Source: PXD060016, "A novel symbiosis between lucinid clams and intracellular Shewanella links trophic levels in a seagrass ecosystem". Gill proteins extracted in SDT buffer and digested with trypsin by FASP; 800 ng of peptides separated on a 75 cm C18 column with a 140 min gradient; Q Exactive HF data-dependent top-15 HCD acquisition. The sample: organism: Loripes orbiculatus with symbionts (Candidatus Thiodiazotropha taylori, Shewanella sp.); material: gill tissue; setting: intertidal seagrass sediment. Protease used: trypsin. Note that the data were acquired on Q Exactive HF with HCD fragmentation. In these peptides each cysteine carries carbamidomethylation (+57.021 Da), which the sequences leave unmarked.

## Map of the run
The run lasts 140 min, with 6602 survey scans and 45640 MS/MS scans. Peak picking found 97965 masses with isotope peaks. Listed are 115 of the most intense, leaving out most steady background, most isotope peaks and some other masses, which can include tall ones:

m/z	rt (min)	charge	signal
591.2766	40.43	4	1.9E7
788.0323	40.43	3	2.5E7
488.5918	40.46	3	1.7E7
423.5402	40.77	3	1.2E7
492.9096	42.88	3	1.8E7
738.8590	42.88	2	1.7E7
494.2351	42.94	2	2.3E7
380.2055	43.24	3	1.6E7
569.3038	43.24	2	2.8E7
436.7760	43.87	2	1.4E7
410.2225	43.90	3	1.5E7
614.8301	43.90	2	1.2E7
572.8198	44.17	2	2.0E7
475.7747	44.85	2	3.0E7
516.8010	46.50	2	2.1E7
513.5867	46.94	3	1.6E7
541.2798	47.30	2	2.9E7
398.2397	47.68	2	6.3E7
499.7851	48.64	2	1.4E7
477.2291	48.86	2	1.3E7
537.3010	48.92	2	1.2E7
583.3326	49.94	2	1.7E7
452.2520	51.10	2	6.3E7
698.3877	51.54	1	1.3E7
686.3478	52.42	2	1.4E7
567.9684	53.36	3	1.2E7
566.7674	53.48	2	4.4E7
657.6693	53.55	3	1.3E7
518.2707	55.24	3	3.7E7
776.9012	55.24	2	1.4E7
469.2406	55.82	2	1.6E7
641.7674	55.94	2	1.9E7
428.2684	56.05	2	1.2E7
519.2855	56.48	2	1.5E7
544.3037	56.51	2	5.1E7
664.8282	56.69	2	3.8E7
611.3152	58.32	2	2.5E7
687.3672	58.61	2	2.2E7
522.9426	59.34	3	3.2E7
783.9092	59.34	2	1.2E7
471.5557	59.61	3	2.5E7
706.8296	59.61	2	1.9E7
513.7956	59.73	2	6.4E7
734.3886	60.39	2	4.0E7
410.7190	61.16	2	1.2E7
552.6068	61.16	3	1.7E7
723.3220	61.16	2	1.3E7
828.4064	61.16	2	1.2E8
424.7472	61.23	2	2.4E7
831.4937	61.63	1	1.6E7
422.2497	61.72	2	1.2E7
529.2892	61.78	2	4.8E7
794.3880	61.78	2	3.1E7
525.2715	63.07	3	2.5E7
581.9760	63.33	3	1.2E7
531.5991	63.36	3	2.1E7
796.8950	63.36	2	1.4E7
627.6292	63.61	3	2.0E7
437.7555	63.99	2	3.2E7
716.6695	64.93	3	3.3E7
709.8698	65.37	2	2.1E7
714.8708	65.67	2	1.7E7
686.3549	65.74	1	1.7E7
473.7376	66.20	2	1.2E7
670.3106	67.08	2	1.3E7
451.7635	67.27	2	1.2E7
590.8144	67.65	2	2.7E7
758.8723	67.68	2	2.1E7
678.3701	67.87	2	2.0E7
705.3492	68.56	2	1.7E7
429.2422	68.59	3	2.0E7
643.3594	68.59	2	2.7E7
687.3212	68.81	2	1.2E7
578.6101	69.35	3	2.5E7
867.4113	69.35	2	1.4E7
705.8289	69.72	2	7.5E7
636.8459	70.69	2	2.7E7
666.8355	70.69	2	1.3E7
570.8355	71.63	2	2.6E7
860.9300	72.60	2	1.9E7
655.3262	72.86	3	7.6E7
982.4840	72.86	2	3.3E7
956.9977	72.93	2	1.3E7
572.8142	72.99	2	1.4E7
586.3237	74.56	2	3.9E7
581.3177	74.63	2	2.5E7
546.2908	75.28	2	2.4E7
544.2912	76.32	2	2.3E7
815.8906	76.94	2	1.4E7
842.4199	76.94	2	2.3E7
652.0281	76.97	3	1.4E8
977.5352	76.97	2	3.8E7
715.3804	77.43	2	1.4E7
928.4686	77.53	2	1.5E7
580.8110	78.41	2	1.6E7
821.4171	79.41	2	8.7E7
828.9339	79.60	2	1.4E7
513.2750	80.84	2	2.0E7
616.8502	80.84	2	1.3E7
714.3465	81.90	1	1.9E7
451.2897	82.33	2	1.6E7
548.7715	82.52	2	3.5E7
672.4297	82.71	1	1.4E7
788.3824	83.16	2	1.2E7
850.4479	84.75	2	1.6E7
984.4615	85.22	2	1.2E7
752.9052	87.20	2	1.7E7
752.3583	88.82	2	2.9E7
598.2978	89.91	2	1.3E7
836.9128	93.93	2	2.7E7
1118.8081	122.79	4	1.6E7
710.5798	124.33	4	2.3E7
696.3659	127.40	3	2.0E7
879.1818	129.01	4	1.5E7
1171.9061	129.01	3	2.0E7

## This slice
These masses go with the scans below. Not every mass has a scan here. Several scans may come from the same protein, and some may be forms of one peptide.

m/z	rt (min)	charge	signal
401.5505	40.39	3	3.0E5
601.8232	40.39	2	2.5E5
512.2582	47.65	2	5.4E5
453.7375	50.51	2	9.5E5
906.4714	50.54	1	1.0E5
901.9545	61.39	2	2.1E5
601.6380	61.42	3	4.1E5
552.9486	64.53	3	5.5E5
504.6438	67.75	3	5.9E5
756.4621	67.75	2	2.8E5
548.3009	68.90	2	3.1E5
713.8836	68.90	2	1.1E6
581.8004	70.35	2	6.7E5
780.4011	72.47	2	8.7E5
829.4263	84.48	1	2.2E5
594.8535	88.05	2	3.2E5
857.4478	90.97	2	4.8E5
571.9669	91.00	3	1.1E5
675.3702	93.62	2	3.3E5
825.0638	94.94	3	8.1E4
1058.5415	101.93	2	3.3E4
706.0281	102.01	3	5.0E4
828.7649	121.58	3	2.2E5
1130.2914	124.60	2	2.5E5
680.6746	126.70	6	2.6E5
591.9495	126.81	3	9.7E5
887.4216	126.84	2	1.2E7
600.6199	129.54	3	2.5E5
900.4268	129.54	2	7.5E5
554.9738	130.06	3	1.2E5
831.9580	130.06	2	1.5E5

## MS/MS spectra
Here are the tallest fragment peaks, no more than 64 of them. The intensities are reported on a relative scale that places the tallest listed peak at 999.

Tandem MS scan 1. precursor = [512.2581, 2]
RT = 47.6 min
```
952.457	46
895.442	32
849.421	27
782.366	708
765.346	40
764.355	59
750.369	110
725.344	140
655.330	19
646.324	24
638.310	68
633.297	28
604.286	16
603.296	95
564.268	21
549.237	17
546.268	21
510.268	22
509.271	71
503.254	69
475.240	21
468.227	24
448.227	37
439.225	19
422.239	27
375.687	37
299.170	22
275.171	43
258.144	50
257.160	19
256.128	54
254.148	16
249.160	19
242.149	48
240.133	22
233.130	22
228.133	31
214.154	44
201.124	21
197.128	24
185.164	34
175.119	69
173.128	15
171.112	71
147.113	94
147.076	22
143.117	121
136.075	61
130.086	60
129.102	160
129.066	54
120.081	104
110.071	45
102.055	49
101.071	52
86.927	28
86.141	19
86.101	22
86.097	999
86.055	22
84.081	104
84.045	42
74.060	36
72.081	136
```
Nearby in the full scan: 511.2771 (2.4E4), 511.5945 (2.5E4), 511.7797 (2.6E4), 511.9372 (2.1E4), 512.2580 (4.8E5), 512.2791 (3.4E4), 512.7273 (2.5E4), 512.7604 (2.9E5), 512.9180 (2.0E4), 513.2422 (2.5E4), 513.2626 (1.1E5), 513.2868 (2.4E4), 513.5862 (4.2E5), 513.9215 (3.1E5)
Putative peptide: AGIGSESFQK
Est. probability: 99%
From: Thiol:disulfide interchange protein (JAZ07_21805, A0A9E4N7K0, Candidatus Thiodiazotropha)
Assigned peaks: y1+ 147.113, y2+ 275.171, y3+ 422.239, y4+ 509.271, y5+ 638.310, y6+ 725.344, y7+ 782.366, y8+ 895.442, y8++ 448.227, y9+ 952.457, b2+ 129.066, b3+ 242.149, b4+ 299.170, y1-H2O+ 129.102, y1-NH3+ 130.086, y2-H2O+ 257.160, y2-NH3+ 258.144, y7-H2O+ 764.355, y7-NH3+ 765.346, y8-H2O++ 439.225, y9-NH3++ 468.227, a2+ 101.071, a3+ 214.154, p-H2O++ 503.254, internal-GI-CO 143.117, internal-GI 171.112, internal-GIG 228.133, Imm-E-H2O 84.045, Imm-K-NH3 84.081, Imm-L/I 86.097, Imm-E 102.055, Imm-F 120.081

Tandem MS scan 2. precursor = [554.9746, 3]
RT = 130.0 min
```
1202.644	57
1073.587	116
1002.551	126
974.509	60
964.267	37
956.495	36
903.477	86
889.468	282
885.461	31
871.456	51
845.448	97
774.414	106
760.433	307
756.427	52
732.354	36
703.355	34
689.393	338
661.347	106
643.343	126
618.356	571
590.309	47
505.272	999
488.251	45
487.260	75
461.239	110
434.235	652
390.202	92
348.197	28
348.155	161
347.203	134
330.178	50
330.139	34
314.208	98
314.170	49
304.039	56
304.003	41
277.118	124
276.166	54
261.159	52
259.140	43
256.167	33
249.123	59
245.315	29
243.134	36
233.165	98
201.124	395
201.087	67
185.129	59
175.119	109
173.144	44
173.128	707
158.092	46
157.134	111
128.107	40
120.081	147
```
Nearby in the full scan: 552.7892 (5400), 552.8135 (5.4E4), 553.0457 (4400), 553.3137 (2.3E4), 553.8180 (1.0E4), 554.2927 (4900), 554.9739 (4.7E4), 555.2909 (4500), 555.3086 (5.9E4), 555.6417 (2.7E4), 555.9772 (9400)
Putative peptide: SIIFEAIEAALASATR
Est. probability: 99%
From: Transcription termination/antitermination protein NusA (nusA, A0A9E4P7K7, Candidatus Thiodiazotropha)
Assigned peaks: y1+ 175.119, y2+ 276.166, y3+ 347.203, y4+ 434.235, y5+ 505.272, y6+ 618.356, y7+ 689.393, y8+ 760.433, y9+ 889.468, y10+ 1002.551, y11+ 1073.587, y12+ 1202.644, b2+ 201.124, b3+ 314.208, b5+ 590.309, b6+ 661.347, b8+ 903.477, b9+ 974.509, y1-NH3+ 158.092, y2-NH3+ 259.140, y3-NH3+ 330.178, y5-H2O+ 487.260, y5-NH3+ 488.251, y9-H2O+ 871.456, b6-H2O+ 643.343, b7-H2O+ 756.427, b8-H2O+ 885.461, b9-H2O+ 956.495, a2+ 173.128, internal-AI-CO 157.134, internal-AI 185.129, internal-EA 201.087, internal-IF-CO 233.165, internal-IE 243.134, internal-FE-CO 249.123, internal-AAL 256.167, internal-IF 261.159, internal-FE 277.118, internal-EAI 314.170, internal-FEA 348.155, internal-IFE 390.202, internal-IFEA 461.239, Imm-F 120.081

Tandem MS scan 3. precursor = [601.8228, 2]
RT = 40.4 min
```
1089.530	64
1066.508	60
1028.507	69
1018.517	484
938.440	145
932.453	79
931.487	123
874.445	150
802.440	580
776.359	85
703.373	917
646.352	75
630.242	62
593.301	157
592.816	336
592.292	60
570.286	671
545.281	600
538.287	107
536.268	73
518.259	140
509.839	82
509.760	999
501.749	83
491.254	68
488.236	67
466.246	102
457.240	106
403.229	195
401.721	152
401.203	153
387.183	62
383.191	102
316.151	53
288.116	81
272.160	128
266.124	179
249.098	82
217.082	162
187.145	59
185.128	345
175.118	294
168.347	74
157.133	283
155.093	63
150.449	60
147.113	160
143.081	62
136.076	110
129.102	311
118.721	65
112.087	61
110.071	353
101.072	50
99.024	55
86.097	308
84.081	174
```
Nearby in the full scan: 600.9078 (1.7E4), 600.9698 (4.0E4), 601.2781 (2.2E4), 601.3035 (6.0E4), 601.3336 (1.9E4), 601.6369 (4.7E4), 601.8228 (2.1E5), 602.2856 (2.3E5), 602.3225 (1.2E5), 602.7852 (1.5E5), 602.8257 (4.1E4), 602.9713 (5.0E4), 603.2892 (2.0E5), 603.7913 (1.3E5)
Putative peptide: LASEVGKDVER
Est. probability: 99%
Assigned peaks: y1+ 175.118, y3+ 403.229, y4+ 518.259, y5+ 646.352, y6+ 703.373, y7+ 802.440, y7++ 401.721, y8+ 931.487, y8++ 466.246, y9+ 1018.517, y9++ 509.760, y10++ 545.281, b2+ 185.128, b3+ 272.160, b4+ 401.203, y8-H2O++ 457.240, y10-H2O++ 536.268, b4-H2O+ 383.191, a2+ 157.133, p-H2O++ 592.816, p-NH3++ 593.301, internal-SE 217.082, internal-ASE 288.116, internal-SEV 316.151, Imm-K-NH3 84.081, Imm-L/I 86.097, Imm-R-NH3 112.087

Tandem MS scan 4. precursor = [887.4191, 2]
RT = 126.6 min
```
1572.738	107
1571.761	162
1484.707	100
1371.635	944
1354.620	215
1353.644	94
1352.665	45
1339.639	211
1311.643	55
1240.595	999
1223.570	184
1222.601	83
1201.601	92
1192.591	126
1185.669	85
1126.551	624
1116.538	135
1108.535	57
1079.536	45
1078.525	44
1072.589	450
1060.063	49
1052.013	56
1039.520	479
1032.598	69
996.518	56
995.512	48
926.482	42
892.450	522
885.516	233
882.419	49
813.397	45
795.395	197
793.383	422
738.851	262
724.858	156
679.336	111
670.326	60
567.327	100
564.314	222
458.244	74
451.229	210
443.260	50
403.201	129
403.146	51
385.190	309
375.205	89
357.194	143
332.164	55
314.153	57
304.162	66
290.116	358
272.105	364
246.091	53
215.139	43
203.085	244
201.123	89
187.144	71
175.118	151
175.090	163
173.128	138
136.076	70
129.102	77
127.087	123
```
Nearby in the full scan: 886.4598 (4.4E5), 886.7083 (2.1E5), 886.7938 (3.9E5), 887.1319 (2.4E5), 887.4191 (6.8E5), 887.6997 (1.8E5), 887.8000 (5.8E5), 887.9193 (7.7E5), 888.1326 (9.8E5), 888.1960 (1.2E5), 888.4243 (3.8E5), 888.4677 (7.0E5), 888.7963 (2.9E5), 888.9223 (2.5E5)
Putative peptide: AMSIMNSFVNDIFER
Est. probability: 99%
From: Histone H2B family protein (JAY77_15500, A0A9E4NQR4, Candidatus Thiodiazotropha)
Assigned peaks: y1+ 175.118, y2+ 304.162, y3+ 451.229, y4+ 564.314, y5+ 679.336, y6+ 793.383, y7+ 892.450, y8+ 1039.520, y9+ 1126.551, y10+ 1240.595, y11+ 1371.635, y12+ 1484.707, y13+ 1571.761, b2+ 203.085, b3+ 290.116, b4+ 403.201, y9-H2O+ 1108.535, y10-NH3+ 1223.570, y11-NH3+ 1354.620, b3-H2O+ 272.105, b4-H2O+ 385.190, a2+ 175.090, a4+ 375.205, internal-SI-CO 173.128, internal-SI 201.123, internal-MN 246.091, internal-MSI-H2O 314.153, internal-MSI 332.164

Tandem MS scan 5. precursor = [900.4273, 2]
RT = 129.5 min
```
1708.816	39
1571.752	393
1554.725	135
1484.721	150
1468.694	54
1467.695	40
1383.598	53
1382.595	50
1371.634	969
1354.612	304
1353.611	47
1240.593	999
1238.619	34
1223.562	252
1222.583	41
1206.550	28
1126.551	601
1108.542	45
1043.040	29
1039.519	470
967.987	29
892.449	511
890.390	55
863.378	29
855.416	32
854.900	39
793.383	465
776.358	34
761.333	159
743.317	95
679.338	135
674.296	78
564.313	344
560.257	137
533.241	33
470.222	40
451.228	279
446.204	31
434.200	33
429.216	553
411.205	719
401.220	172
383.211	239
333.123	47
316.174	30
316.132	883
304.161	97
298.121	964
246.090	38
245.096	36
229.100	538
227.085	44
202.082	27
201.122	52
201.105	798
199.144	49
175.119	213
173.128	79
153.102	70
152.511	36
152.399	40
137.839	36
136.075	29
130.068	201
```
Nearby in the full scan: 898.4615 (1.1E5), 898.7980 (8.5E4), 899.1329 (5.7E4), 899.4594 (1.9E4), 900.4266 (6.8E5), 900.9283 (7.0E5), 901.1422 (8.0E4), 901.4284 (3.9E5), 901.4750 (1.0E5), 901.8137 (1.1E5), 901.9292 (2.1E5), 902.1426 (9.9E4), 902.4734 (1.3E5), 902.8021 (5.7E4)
Compared with scan 4, this peptide measures about 26.02 Da heavier. Shared peaks include that scan's y6+, y7+, y8+, y9+, y10+, y11+, y12+ and y13+. Shifted by that mass: that scan's b2+ to 229.100, b3+ to 316.132, b4+ to 429.216.
Putative peptide: (+26)-AMSIMNSFVNDIFER
Est. probability: 90%
From: Histone H2B family protein (JAY77_15500, A0A9E4NQR4, Candidatus Thiodiazotropha)
Assigned peaks: y1+ 175.119, y2+ 304.161, y3+ 451.228, y4+ 564.313, y5+ 679.338, y6+ 793.383, y7+ 892.449, y8+ 1039.519, y9+ 1126.551, y10+ 1240.593, y11+ 1371.634, y12+ 1484.721, y13+ 1571.752, b2+ 229.100, b3+ 316.132, b4+ 429.216, b5+ 560.257, b6+ 674.296, b7+ 761.333, y3-NH3+ 434.200, y6-NH3+ 776.358, y9-H2O+ 1108.542, y10-H2O+ 1222.583, y10-NH3+ 1223.562, y11-H2O+ 1353.611, y11-NH3+ 1354.612, y12-NH3+ 1467.695, y13-NH3+ 1554.725, b3-H2O+ 298.121, b4-H2O+ 411.205, b7-H2O+ 743.317, b8-H2O+ 890.390, a2+ 201.105, a4+ 401.220, internal-SI-CO 173.128, internal-SI 201.122, internal-NS 202.082, internal-MN 246.090, internal-MNS 333.123, internal-SIMN 446.204, y12-NH3+ M+1 1468.694

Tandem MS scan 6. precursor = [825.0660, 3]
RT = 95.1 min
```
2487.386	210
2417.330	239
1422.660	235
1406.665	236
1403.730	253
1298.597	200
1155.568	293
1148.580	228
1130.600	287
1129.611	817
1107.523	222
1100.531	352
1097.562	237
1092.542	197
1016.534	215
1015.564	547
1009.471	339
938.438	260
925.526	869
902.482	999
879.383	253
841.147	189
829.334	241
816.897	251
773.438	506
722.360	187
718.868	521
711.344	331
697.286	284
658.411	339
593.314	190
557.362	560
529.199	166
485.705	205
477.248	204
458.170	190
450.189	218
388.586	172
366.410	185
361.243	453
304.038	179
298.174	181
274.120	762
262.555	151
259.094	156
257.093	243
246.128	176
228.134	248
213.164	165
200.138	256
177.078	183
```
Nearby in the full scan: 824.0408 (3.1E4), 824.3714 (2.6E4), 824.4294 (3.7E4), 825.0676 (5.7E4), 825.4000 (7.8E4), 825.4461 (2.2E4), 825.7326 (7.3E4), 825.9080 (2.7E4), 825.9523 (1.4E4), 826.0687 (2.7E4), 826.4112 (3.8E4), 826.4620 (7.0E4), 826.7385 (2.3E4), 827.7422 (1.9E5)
Putative peptide: ICPAPCEAACTLNLEDTPVTIK
Est. probability: 90%
From: Glutamate synthase subunit beta (JAZ07_20640, A0A9E4N730, Candidatus Thiodiazotropha)
Assigned peaks: y3+ 361.243, y5+ 557.362, y6+ 658.411, y7+ 773.438, y8+ 902.482, y9+ 1015.564, y10+ 1129.611, y20++ 1100.531, b2+ 274.120, a2+ 246.128, internal-TPV 298.174, internal-APCE 458.170

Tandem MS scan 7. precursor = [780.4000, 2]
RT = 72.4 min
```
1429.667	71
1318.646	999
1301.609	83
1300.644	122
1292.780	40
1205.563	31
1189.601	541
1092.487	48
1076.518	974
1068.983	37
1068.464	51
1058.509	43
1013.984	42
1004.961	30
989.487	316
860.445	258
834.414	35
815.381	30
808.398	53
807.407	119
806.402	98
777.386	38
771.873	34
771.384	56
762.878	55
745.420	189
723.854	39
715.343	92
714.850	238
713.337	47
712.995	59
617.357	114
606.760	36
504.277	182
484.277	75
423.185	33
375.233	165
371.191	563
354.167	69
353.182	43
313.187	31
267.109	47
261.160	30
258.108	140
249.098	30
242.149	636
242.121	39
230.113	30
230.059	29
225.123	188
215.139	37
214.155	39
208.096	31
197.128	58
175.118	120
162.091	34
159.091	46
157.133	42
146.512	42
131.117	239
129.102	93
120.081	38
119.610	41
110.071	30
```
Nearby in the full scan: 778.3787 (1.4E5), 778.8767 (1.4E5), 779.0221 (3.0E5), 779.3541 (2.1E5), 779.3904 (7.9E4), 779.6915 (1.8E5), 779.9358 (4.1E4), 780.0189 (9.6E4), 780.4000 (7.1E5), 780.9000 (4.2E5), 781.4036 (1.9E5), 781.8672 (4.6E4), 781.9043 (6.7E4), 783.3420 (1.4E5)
Putative peptide: IQELSEDQIESIR
Est. probability: 99%
From: Small ribosomal subunit protein uS13 (rpsM, A0A9E4N5K1, Candidatus Thiodiazotropha)
Assigned peaks: y1+ 175.118, y3+ 375.233, y4+ 504.277, y5+ 617.357, y6+ 745.420, y7+ 860.445, y8+ 989.487, y9+ 1076.518, y10+ 1189.601, y11+ 1318.646, y12++ 723.854, b2+ 242.149, b3+ 371.191, b4+ 484.277, b7+ 815.381, y9-H2O+ 1058.509, y11-H2O+ 1300.644, y11-NH3+ 1301.609, y12-NH3+ 1429.667, y12-H2O++ 714.850, y12-NH3++ 715.343, b2-NH3+ 225.123, b3-H2O+ 353.182, b3-NH3+ 354.167, a2+ 214.155, p-H2O++ 771.384, internal-QE-CO 230.113, internal-QE 258.108

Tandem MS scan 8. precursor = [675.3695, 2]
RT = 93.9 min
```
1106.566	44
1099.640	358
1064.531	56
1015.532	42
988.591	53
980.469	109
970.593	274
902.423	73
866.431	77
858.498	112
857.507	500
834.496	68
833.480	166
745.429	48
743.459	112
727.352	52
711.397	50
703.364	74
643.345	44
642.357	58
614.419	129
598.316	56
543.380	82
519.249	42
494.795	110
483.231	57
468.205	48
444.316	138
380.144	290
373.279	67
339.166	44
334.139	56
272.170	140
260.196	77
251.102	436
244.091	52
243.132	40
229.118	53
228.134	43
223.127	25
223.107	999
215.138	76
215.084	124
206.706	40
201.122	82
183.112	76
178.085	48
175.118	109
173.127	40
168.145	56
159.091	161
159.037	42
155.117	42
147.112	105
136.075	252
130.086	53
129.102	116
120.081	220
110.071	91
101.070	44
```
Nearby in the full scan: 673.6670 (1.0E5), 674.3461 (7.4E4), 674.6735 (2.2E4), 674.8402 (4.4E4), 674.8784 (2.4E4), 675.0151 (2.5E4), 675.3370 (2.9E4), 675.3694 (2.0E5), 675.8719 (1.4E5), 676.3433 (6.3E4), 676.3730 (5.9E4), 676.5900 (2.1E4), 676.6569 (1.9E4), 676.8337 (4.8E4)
Putative peptide: SYEINEAVALLK
Est. probability: 99%
Assigned peaks: y1+ 147.112, y2+ 260.196, y3+ 373.279, y4+ 444.316, y5+ 543.380, y6+ 614.419, y7+ 743.459, y8+ 857.507, y9+ 970.593, y10+ 1099.640, b2+ 251.102, b3+ 380.144, y1-H2O+ 129.102, y1-NH3+ 130.086, a2+ 223.107, internal-EI-CO 215.138, internal-IN 228.134, internal-EI 243.132, internal-NE 244.091, Imm-Y 136.075

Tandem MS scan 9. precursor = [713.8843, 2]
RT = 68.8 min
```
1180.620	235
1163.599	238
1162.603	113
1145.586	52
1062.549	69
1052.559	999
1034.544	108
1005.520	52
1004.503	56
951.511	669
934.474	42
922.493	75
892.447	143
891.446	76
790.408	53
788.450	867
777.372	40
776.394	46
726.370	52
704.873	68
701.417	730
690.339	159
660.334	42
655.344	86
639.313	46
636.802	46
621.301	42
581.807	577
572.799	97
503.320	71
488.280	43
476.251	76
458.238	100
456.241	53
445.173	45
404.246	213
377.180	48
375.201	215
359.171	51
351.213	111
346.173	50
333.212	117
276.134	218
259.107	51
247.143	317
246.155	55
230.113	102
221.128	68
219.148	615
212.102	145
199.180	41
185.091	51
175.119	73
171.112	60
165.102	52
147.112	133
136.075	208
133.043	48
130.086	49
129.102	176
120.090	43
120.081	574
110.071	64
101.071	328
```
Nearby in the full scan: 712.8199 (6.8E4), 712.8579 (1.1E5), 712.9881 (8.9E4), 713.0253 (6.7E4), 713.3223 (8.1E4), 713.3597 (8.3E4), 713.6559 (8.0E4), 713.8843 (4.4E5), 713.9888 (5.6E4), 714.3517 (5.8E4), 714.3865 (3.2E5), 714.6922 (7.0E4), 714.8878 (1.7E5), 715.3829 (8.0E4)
Putative peptide: VFQTYSPTVASVK
Est. probability: 99%
From: Large ribosomal subunit protein bL19 (rplS, A0A9E4U2R7, Candidatus Thiodiazotropha)
Assigned peaks: y1+ 147.112, y3+ 333.212, y4+ 404.246, y5+ 503.320, y7+ 701.417, y7++ 351.213, y8+ 788.450, y9+ 951.511, y10+ 1052.559, y11+ 1180.620, b2+ 247.143, b3+ 375.201, b4+ 476.251, b5+ 639.313, y1-H2O+ 129.102, y1-NH3+ 130.086, y10-H2O+ 1034.544, y11-H2O+ 1162.603, y11-NH3+ 1163.599, y11-H2O++ 581.807, y12-H2O++ 655.344, b4-H2O+ 458.238, b5-H2O+ 621.301, a2+ 219.148, p-H2O++ 704.873, internal-VA 171.112, internal-SP 185.091, internal-QT-H2O 212.102, internal-QT 230.113, internal-FQ 276.134, internal-FQT-H2O 359.171, internal-FQT 377.180, internal-PTVAS 456.241, Imm-Q 101.071, Imm-F 120.081, Imm-Y 136.075

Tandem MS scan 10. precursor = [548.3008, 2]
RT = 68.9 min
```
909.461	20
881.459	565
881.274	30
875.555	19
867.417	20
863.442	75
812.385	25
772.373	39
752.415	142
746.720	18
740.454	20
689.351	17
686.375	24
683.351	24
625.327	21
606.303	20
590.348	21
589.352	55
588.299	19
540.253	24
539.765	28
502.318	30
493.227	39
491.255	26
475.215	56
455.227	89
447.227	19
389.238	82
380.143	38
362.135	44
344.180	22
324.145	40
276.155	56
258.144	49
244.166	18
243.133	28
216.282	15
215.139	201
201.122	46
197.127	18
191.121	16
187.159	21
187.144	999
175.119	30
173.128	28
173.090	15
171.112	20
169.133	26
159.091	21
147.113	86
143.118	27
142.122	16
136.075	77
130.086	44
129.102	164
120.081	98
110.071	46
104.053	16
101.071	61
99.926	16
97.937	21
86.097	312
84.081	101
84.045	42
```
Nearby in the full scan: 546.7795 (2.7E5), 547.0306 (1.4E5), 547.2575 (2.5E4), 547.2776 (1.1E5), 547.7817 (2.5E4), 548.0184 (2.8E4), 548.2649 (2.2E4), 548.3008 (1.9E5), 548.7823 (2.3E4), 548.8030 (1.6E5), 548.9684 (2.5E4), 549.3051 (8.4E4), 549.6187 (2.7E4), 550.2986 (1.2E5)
Putative peptide: TIEYSIIEK
Est. probability: 99%
From: Glutamate synthase subunit beta (JAZ07_20640, A0A9E4N730, Candidatus Thiodiazotropha)
Assigned peaks: y1+ 147.113, y2+ 276.155, y3+ 389.238, y4+ 502.318, y5+ 589.352, y6+ 752.415, y7+ 881.459, b2+ 215.139, b3+ 344.180, y1-H2O+ 129.102, y1-NH3+ 130.086, y2-H2O+ 258.144, y7-H2O+ 863.442, b2-H2O+ 197.127, b6-H2O+ 689.351, a2+ 187.144, internal-SI-CO 173.128, internal-SI 201.122, internal-IE 243.133, internal-EYS-H2O 362.135, internal-EYS 380.143, internal-IEYS 493.227, Imm-E-H2O 84.045, Imm-K-NH3 84.081, Imm-L/I 86.097, Imm-Y 136.075

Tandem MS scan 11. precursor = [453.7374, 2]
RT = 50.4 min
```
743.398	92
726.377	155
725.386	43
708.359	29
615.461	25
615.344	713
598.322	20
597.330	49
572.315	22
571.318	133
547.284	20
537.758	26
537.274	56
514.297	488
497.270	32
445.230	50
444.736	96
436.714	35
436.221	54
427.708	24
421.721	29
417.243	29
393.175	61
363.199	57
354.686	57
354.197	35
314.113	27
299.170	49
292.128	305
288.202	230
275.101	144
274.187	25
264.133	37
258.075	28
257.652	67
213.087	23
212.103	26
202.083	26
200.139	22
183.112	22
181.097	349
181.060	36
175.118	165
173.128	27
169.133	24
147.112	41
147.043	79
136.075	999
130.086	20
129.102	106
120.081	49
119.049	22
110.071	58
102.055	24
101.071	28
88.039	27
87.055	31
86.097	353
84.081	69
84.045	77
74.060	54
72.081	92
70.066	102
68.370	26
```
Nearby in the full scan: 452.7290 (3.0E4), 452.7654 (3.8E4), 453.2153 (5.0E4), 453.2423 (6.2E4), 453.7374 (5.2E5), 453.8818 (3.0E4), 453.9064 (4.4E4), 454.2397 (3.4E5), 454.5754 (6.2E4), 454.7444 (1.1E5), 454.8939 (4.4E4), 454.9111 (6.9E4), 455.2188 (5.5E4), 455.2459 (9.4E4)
Putative peptide: YQTPELR
Est. probability: 98%
From: Uncharacterized protein (JAZ07_08210, A0A9E4P6M2, Candidatus Thiodiazotropha)
Assigned peaks: y1+ 175.118, y2+ 288.202, y3+ 417.243, y4+ 514.297, y4++ 257.652, y5+ 615.344, y6+ 743.398, b2+ 292.128, b3+ 393.175, y4-NH3+ 497.270, y5-H2O+ 597.330, y5-NH3+ 598.322, y5-H2O++ 299.170, y6-H2O+ 725.386, y6-NH3+ 726.377, y6-H2O++ 363.199, b2-NH3+ 275.101, a2+ 264.133, Imm-P 70.066, Imm-T 74.060, Imm-E-H2O 84.045, Imm-L/I 86.097, Imm-Q 101.071, Imm-E 102.055, Imm-Y 136.075

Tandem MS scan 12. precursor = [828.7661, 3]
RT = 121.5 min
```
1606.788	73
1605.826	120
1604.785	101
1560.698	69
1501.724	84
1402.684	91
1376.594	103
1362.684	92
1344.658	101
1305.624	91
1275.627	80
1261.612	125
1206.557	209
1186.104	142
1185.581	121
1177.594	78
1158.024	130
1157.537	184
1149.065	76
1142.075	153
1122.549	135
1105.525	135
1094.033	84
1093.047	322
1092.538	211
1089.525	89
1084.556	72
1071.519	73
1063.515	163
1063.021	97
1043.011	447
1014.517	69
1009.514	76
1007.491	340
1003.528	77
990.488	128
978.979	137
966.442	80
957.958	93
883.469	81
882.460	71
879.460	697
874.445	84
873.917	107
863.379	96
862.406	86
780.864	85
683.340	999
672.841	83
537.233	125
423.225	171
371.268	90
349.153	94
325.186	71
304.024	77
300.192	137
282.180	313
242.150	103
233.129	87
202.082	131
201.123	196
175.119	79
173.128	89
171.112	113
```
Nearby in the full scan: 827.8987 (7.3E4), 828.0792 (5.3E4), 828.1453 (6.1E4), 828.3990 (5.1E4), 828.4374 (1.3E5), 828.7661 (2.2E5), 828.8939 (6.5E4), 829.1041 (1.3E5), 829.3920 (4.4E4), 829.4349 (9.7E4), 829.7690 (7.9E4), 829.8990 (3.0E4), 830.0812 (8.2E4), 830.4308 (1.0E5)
Putative peptide: ISVVGIYRDEETLEPVPYFEK picked at isotope +1
Est. probability: 99%
From: Uracil phosphoribosyltransferase (upp, A0A073KNR3, Shewanella xiamenensis)
Assigned peaks: y3+ 423.225, y5+ 683.340, y7+ 879.460, y15++ 957.958, y17++ 1043.011, y18++ 1092.538, y19++ 1142.075, y20++ 1185.581, b2+ 201.123, b3+ 300.192, b12+ 1362.684, y8-H2O+ 990.488, b3-H2O+ 282.180, b12-H2O+ 1344.658, b12-H2O++ 672.841, a2+ 173.128, internal-GI 171.112, internal-PYFE 537.233, y18++ M+1 1093.047

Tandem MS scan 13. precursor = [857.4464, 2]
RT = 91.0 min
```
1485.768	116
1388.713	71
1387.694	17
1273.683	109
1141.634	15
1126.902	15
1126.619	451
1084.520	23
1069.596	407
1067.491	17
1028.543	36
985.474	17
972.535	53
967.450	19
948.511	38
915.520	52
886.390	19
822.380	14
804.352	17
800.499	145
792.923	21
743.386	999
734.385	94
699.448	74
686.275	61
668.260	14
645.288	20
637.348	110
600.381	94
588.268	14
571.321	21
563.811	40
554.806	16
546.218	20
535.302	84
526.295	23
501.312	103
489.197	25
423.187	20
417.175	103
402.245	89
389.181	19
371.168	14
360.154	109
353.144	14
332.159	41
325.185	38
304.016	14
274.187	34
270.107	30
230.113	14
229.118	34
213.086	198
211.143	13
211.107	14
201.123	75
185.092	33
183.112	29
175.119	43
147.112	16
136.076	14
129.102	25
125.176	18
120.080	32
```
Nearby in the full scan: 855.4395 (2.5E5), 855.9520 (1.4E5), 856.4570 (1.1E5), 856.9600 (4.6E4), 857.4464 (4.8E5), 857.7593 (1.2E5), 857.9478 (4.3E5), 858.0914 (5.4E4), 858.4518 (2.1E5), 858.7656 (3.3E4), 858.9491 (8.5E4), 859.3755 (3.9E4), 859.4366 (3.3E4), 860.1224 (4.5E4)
Putative peptide: EVPDFGPGDTVVVQVR
Est. probability: 99%
From: Large ribosomal subunit protein bL19 (rplS, A0A9E4U2R7, Candidatus Thiodiazotropha)
Assigned peaks: y1+ 175.119, y2+ 274.187, y3+ 402.245, y4+ 501.312, y5+ 600.381, y6+ 699.448, y7+ 800.499, y8+ 915.520, y10+ 1069.596, y10++ 535.302, y11+ 1126.619, y11++ 563.811, y12+ 1273.683, y12++ 637.348, y13+ 1388.713, y14+ 1485.768, y14++ 743.386, y15++ 792.923, b2+ 229.118, b5+ 588.268, b6+ 645.288, y10-H2O++ 526.295, y11-H2O++ 554.806, y14-H2O++ 734.385, b2-H2O+ 211.107, b4-H2O+ 423.187, a2+ 201.123, internal-PD-CO 185.092, internal-PD 213.086, internal-PGD 270.107, internal-PDF 360.154, internal-PDFG 417.175, Imm-F 120.080

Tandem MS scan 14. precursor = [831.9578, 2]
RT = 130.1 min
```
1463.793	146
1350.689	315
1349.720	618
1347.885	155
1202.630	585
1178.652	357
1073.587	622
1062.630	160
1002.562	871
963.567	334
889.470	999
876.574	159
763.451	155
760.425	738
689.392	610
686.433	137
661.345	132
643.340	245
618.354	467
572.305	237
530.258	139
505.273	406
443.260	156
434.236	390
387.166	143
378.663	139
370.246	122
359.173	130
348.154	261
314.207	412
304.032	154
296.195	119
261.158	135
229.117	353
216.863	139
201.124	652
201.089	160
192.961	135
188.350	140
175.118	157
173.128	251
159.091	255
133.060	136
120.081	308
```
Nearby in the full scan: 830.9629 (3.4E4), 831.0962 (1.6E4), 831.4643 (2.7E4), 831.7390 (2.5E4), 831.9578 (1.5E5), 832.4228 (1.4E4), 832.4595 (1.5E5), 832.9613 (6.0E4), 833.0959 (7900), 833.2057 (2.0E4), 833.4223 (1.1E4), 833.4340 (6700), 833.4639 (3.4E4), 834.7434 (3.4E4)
The same neutral mass as scan 2, at another charge and at about the same time. Shared peaks include that scan's y5+, y6+, y7+, y8+, y9+, y10+, y11+ and y12+.
Putative peptide: SIIFEAIEAALASATR
Est. probability: 99%
From: Transcription termination/antitermination protein NusA (nusA, A0A9E4P7K7, Candidatus Thiodiazotropha)
Assigned peaks: y1+ 175.118, y4+ 434.236, y5+ 505.273, y6+ 618.354, y7+ 689.392, y8+ 760.425, y9+ 889.470, y10+ 1002.562, y11+ 1073.587, y12+ 1202.630, y13+ 1349.720, b2+ 201.124, b3+ 314.207, b6+ 661.345, b3-H2O+ 296.195, b4-H2O+ 443.260, b5-H2O+ 572.305, b6-H2O+ 643.340, a2+ 173.128, internal-EA 201.089, internal-IF 261.158, internal-FEA 348.154, Imm-F 120.081

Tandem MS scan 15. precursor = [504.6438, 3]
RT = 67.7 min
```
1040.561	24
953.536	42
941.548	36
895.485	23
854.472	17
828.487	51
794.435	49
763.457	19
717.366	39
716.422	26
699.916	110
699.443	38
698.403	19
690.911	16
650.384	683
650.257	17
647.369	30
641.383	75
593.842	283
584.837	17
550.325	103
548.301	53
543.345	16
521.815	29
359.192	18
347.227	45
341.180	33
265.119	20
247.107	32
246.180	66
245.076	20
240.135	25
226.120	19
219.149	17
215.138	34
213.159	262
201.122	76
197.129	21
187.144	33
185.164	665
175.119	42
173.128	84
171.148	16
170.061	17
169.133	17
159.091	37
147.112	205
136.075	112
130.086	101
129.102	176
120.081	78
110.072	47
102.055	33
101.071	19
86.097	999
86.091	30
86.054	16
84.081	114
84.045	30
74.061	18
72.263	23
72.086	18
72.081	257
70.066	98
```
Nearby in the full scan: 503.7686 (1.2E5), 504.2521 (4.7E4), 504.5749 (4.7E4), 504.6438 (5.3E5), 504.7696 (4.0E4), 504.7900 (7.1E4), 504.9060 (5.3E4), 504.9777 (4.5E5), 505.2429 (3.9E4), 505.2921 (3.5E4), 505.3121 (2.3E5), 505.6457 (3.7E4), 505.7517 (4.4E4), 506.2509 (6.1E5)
Putative peptide: IVLSGTIERPVTVK
Est. probability: 99%
From: Large ribosomal subunit protein uL15 (rplO, A0A073KLJ7, Shewanella xiamenensis)
Assigned peaks: y1+ 147.112, y1++ 74.061, y2+ 246.180, y3+ 347.227, y5+ 543.345, y6+ 699.443, y7+ 828.487, y9++ 521.815, y10++ 550.325, y11++ 593.842, y12++ 650.384, y13++ 699.916, b2+ 213.159, y1-H2O+ 129.102, y1-NH3+ 130.086, y4-NH3++ 215.138, y11-H2O++ 584.837, y12-H2O++ 641.383, y13-H2O++ 690.911, a2+ 185.164, internal-PV-CO 169.133, internal-LS-CO 173.128, internal-PV 197.129, internal-LS 201.122, internal-LSGT 359.192, Imm-P 70.066, Imm-V 72.081, Imm-E-H2O 84.045, Imm-K-NH3 84.081, Imm-L/I 86.097, Imm-E 102.055

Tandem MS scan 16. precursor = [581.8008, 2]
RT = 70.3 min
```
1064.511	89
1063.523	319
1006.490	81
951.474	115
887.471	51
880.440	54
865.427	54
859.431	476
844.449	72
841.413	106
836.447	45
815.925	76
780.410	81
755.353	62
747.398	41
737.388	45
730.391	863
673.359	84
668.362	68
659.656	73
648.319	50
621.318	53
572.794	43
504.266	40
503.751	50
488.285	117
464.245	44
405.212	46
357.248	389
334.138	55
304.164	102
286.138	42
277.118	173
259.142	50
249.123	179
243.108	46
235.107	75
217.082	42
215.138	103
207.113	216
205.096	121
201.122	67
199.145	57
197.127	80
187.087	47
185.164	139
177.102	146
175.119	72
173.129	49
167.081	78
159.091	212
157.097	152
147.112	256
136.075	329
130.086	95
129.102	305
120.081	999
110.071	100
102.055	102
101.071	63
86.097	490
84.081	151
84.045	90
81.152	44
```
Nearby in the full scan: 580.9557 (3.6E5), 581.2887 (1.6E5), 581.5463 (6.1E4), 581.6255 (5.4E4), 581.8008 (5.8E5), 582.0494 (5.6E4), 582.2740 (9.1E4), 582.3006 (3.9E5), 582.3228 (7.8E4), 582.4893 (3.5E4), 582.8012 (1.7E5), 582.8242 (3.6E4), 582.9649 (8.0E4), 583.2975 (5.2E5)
Putative peptide: VGFEGGQMPLK
Est. probability: 99%
Assigned peaks: y1+ 147.112, y3+ 357.248, y4+ 488.285, y6+ 673.359, y7+ 730.391, y8+ 859.431, y9+ 1006.490, y9++ 503.751, y10+ 1063.523, b2+ 157.097, b3+ 304.164, y1-NH3+ 130.086, y8-H2O+ 841.413, a2+ 129.102, p-H2O++ 572.794, internal-GF-CO 177.102, internal-GF 205.096, internal-GGQ 243.108, internal-FE-CO 249.123, internal-FE 277.118, internal-GFE 334.138, Imm-E-H2O 84.045, Imm-K-NH3 84.081, Imm-L/I 86.097, Imm-Q 101.071, Imm-E 102.055, Imm-F 120.081

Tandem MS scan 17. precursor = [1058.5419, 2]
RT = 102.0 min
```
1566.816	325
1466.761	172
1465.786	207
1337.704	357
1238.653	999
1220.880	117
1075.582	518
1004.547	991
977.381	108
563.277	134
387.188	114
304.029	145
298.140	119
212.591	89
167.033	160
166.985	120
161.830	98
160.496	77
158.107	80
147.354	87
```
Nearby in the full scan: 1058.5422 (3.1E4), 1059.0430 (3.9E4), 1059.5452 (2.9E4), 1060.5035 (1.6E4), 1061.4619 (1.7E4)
Putative peptide: ESVAYTQVYAPFSGIVTQR
Est. probability: 90%
Assigned peaks: y9+ 1004.547, y10+ 1075.582, y11+ 1238.653, y12+ 1337.704, y13+ 1465.786, y14+ 1566.816, b4+ 387.188, b3-H2O+ 298.140

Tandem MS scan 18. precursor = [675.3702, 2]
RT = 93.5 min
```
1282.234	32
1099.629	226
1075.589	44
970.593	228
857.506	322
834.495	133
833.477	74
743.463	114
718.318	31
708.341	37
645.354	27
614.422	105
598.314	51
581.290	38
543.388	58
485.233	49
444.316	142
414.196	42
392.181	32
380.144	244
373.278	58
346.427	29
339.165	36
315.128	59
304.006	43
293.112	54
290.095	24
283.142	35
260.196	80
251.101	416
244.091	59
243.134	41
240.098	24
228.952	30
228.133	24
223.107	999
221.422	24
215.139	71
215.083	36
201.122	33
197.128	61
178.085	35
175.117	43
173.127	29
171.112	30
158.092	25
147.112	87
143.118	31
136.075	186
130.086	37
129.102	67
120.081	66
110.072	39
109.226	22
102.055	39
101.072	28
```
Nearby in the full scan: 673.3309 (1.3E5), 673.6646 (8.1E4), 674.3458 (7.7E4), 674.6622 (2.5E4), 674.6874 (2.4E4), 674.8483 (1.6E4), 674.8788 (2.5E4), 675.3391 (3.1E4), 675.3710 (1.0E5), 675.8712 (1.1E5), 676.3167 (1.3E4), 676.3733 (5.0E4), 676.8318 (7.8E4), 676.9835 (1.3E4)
The same precursor as scan 8 and at about the same time. Shared peaks include scan 8's y3+, y4+, y5+, y6+, y7+, y8+, y9+ and y10+.
Putative peptide: SYEINEAVALLK
Est. probability: 99%
Assigned peaks: y1+ 147.112, y2+ 260.196, y3+ 373.278, y4+ 444.316, y5+ 543.388, y6+ 614.422, y7+ 743.463, y8+ 857.506, y9+ 970.593, y10+ 1099.629, b2+ 251.101, b3+ 380.144, y1-H2O+ 129.102, y1-NH3+ 130.086, a2+ 223.107, internal-AV-CO 143.118, internal-AV 171.112, internal-EI-CO 215.139, internal-IN 228.133, internal-EI 243.134, internal-NE 244.091, internal-YE 293.112, internal-NEA 315.128, internal-NEAV 414.196, Imm-E 102.055, Imm-Y 136.075

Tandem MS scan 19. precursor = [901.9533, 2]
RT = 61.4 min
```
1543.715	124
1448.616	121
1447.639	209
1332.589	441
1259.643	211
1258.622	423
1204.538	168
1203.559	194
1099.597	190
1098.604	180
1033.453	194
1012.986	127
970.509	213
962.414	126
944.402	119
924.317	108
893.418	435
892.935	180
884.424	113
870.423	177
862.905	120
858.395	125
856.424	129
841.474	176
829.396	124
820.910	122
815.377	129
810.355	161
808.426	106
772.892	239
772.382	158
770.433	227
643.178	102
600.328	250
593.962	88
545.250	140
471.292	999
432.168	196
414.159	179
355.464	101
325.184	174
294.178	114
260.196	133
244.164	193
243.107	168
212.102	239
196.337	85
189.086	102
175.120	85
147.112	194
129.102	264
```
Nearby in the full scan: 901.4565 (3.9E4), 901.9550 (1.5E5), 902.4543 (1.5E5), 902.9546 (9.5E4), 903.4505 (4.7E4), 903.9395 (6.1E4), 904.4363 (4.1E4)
Putative peptide: STAGDICKEAGIEPNIK
Est. probability: 99%
From: Small ribosomal subunit protein uS13 (rpsM, A0A9E4N5K1, Candidatus Thiodiazotropha)
Assigned peaks: y1+ 147.112, y2+ 260.196, y4+ 471.292, y5+ 600.328, y7+ 770.433, y8+ 841.474, y9+ 970.509, y10+ 1098.604, y11+ 1258.622, y14++ 772.382, b2+ 189.086, b5+ 432.168, b6+ 545.250, b9+ 962.414, b10+ 1033.453, b12+ 1203.559, b13+ 1332.589, y1-H2O+ 129.102, b5-H2O+ 414.159, b8-H2O+ 815.377, b9-H2O+ 944.402, p-H2O++ 892.935, p-NH3++ 893.418, internal-PN 212.102, internal-PNI 325.184

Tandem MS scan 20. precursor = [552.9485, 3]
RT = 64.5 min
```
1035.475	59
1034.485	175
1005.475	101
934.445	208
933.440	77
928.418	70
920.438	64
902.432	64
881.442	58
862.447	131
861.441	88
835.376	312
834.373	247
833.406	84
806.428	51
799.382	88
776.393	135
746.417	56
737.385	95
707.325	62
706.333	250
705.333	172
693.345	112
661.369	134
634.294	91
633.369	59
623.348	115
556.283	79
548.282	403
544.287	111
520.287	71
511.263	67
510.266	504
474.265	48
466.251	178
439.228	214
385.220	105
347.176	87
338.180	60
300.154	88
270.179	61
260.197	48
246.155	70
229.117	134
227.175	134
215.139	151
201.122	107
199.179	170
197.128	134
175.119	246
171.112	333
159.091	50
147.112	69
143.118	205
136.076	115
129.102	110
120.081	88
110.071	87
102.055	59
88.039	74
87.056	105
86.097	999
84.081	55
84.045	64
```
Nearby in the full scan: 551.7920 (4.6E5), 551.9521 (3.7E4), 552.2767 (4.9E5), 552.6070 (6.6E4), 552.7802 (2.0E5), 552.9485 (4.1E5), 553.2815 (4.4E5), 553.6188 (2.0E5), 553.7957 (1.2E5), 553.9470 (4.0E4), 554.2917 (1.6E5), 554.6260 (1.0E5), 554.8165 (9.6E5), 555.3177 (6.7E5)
Putative peptide: RVEYIDGSNLATYR
Est. probability: 99%
Assigned peaks: y1+ 175.119, y2+ 338.180, y3+ 439.228, y4+ 510.266, y5+ 623.348, y6+ 737.385, y8+ 881.442, b3+ 385.220, b4+ 548.282, b5+ 661.369, b6+ 776.393, b7+ 833.406, b8+ 920.438, b9+ 1034.485, y7-H2O+ 806.428, b2-NH3++ 120.081, b8-H2O+ 902.432, a4+ 520.287, a5+ 633.369, internal-VE-CO 201.122, internal-VE 229.117, Imm-E-H2O 84.045, Imm-L/I 86.097, Imm-N 87.056, Imm-D 88.039, Imm-E 102.055, Imm-Y 136.076
Probably co-isolated: VAVEACVEAR [z=2] - b2+ 171.112, y2+ 246.155, b3+ 270.179, y4+ 474.265, y5+ 634.294, y6+ 705.333, y7+ 834.373, y8+ 933.440

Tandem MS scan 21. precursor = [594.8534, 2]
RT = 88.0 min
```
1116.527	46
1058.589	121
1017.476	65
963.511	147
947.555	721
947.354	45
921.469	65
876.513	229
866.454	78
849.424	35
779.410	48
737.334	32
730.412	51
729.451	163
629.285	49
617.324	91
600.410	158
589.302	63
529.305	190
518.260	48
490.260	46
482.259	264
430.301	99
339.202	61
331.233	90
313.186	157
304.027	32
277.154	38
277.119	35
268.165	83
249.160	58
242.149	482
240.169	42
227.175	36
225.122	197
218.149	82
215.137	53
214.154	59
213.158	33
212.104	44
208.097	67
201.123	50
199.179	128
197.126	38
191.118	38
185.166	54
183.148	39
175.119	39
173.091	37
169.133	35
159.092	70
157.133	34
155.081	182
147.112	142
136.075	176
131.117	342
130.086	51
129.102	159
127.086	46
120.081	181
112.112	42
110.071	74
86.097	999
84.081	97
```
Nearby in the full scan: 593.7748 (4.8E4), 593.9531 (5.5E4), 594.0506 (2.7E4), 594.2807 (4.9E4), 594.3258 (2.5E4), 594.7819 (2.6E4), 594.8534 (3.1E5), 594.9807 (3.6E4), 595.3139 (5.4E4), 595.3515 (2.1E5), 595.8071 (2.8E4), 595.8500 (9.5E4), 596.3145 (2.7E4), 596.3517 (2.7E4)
Putative peptide: LQAFEGIVIAK
Est. probability: 99%
From: Large ribosomal subunit protein bL19 (rplS, A0A9E4U2R7, Candidatus Thiodiazotropha)
Assigned peaks: y1+ 147.112, y2+ 218.149, y3+ 331.233, y4+ 430.301, y6+ 600.410, y7+ 729.451, y8+ 876.513, y9+ 947.555, b2+ 242.149, b3+ 313.186, b5+ 589.302, y1-H2O+ 129.102, y1-NH3+ 130.086, y2-NH3+ 201.123, y10-NH3+ 1058.589, y10-H2O++ 529.305, b2-NH3+ 225.122, b6-NH3+ 629.285, a2+ 214.154, internal-IV-CO 185.166, internal-IV 213.158, internal-FE 277.119, Imm-K-NH3 84.081, Imm-L/I 86.097, Imm-F 120.081

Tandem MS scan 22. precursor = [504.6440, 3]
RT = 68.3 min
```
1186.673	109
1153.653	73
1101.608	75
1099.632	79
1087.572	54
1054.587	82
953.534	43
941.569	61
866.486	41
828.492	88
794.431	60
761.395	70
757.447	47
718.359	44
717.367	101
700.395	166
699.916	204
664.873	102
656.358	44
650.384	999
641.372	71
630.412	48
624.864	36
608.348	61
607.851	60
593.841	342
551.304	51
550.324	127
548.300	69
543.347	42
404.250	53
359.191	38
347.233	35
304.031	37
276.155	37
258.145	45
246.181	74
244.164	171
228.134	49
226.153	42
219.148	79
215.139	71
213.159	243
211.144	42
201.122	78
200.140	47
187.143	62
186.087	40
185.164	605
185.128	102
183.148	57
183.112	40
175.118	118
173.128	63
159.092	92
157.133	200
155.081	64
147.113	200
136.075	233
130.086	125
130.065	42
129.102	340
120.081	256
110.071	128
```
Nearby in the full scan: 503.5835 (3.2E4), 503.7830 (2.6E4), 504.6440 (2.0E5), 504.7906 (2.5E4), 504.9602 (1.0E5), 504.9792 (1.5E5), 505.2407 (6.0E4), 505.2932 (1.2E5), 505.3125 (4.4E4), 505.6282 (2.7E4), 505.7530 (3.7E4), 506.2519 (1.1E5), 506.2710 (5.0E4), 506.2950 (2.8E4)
Same precursor as scan 15. The peaks in common include scan 15's y2+, y3+, y5+, y7+, y10++, y11++, y12++ and y13++.
Putative peptide: IVLSGTIERPVTVK
Est. probability: 99%
From: Large ribosomal subunit protein uL15 (rplO, A0A073KLJ7, Shewanella xiamenensis)
Assigned peaks: y1+ 147.113, y2+ 246.181, y3+ 347.233, y5+ 543.347, y7+ 828.492, y8+ 941.569, y10+ 1099.632, y10++ 550.324, y11+ 1186.673, y11++ 593.841, y12++ 650.384, y13++ 699.916, b2+ 213.159, y1-H2O+ 129.102, y1-NH3+ 130.086, y4-NH3++ 215.139, y12-H2O++ 641.372, b12-H2O++ 624.864, a2+ 185.164, internal-LS-CO 173.128, internal-LS-H2O 183.112, internal-LS 201.122, internal-LSG 258.145, internal-LSGT 359.191

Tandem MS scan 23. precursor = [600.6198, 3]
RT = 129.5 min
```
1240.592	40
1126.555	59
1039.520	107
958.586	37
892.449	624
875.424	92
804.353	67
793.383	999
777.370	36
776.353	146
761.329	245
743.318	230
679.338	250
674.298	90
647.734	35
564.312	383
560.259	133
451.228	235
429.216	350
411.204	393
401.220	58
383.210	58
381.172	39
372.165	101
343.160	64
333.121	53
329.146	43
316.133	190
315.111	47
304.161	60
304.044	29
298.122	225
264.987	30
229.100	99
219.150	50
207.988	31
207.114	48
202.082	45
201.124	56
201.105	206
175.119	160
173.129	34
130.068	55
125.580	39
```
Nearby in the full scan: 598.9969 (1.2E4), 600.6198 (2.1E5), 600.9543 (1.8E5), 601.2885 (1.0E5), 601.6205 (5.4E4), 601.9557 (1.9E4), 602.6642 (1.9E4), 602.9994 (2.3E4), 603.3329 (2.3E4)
The same neutral mass as scan 5, at another charge and at about the same time. Recurring here: scan 5's y3+, y4+, y5+, y6+, y7+, y8+, y9+ and y10+.
Putative peptide: (+26)-AMSIMNSFVNDIFER
Est. probability: 90%
From: Histone H2B family protein (JAY77_15500, A0A9E4NQR4, Candidatus Thiodiazotropha)
Assigned peaks: y1+ 175.119, y2+ 304.161, y3+ 451.228, y4+ 564.312, y5+ 679.338, y6+ 793.383, y7+ 892.449, y8+ 1039.520, y9+ 1126.555, y10+ 1240.592, b2+ 229.100, b3+ 316.133, b4+ 429.216, b5+ 560.259, b6+ 674.298, b7+ 761.329, y6-NH3+ 776.353, y7-NH3+ 875.424, y13-H2O++ 777.370, b3-H2O+ 298.122, b4-H2O+ 411.204, b7-H2O+ 743.318, a2+ 201.105, a4+ 401.220, internal-SI-CO 173.129, internal-SI 201.124, internal-NS 202.082, internal-MNS-H2O 315.111, internal-VND 329.146, internal-MNS 333.121, internal-NDI 343.160

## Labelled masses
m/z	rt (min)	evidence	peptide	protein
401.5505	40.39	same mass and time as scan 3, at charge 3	LASEVGKDVER	-
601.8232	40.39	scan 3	LASEVGKDVER	-
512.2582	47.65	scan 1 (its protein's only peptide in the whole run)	AGIGSESFQK	Thiol:disulfide interchange protein (A0A9E4N7K0) (rests on one peptide)
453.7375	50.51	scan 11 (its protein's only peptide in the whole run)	YQTPELR	Uncharacterized protein (A0A9E4P6M2) (rests on one peptide)
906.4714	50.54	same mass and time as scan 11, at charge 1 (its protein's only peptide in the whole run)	YQTPELR	Uncharacterized protein (A0A9E4P6M2) (rests on one peptide)
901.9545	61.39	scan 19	STAGDICKEAGIEPNIK	rpsM
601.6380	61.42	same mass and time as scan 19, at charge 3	STAGDICKEAGIEPNIK	rpsM
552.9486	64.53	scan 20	RVEYIDGSNLATYR	-
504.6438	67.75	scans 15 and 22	IVLSGTIERPVTVK	rplO
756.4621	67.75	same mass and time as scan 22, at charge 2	IVLSGTIERPVTVK	rplO
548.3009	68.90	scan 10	TIEYSIIEK	Glutamate synthase subunit beta (A0A9E4N730)
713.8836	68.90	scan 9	VFQTYSPTVASVK	rplS
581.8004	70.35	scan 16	VGFEGGQMPLK	-
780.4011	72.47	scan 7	IQELSEDQIESIR	rpsM
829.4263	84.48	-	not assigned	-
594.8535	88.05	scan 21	LQAFEGIVIAK	rplS
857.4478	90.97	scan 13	EVPDFGPGDTVVVQVR	rplS
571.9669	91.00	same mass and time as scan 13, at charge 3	EVPDFGPGDTVVVQVR	rplS
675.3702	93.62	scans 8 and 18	SYEINEAVALLK	-
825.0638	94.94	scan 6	ICPAPCEAACTLNLEDTPVTIK	Glutamate synthase subunit beta (A0A9E4N730)
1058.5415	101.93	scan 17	ESVAYTQVYAPFSGIVTQR	-
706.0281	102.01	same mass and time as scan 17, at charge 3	ESVAYTQVYAPFSGIVTQR	-
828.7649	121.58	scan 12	ISVVGIYRDEETLEPVPYFEK picked at isotope +1	upp
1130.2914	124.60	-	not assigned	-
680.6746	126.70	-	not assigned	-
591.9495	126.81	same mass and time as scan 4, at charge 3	AMSIMNSFVNDIFER	Histone H2B family protein (A0A9E4NQR4)
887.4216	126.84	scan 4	AMSIMNSFVNDIFER	Histone H2B family protein (A0A9E4NQR4)
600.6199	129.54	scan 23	(+26)-AMSIMNSFVNDIFER	Histone H2B family protein (A0A9E4NQR4)
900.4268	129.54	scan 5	(+26)-AMSIMNSFVNDIFER	Histone H2B family protein (A0A9E4NQR4)
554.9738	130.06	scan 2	SIIFEAIEAALASATR	nusA
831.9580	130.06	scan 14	SIIFEAIEAALASATR	nusA

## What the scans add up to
- Scans 6 and 10: 2 peptides of Glutamate synthase subunit beta (JAZ07_20640, A0A9E4N730, Candidatus Thiodiazotropha). These scans cover residues 77-107 of its 464 residues.
- Scans 7 and 19: 2 peptides of Small ribosomal subunit protein uS13 (rpsM, A0A9E4N5K1, Candidatus Thiodiazotropha). These scans cover residues 28-57 of its 118 residues.
- Scans 9, 13 and 21: 3 peptides of Large ribosomal subunit protein bL19 (rplS, A0A9E4U2R7, Candidatus Thiodiazotropha). These scans cover residues 16-31, 40-50 and 73-85 of its 114 residues.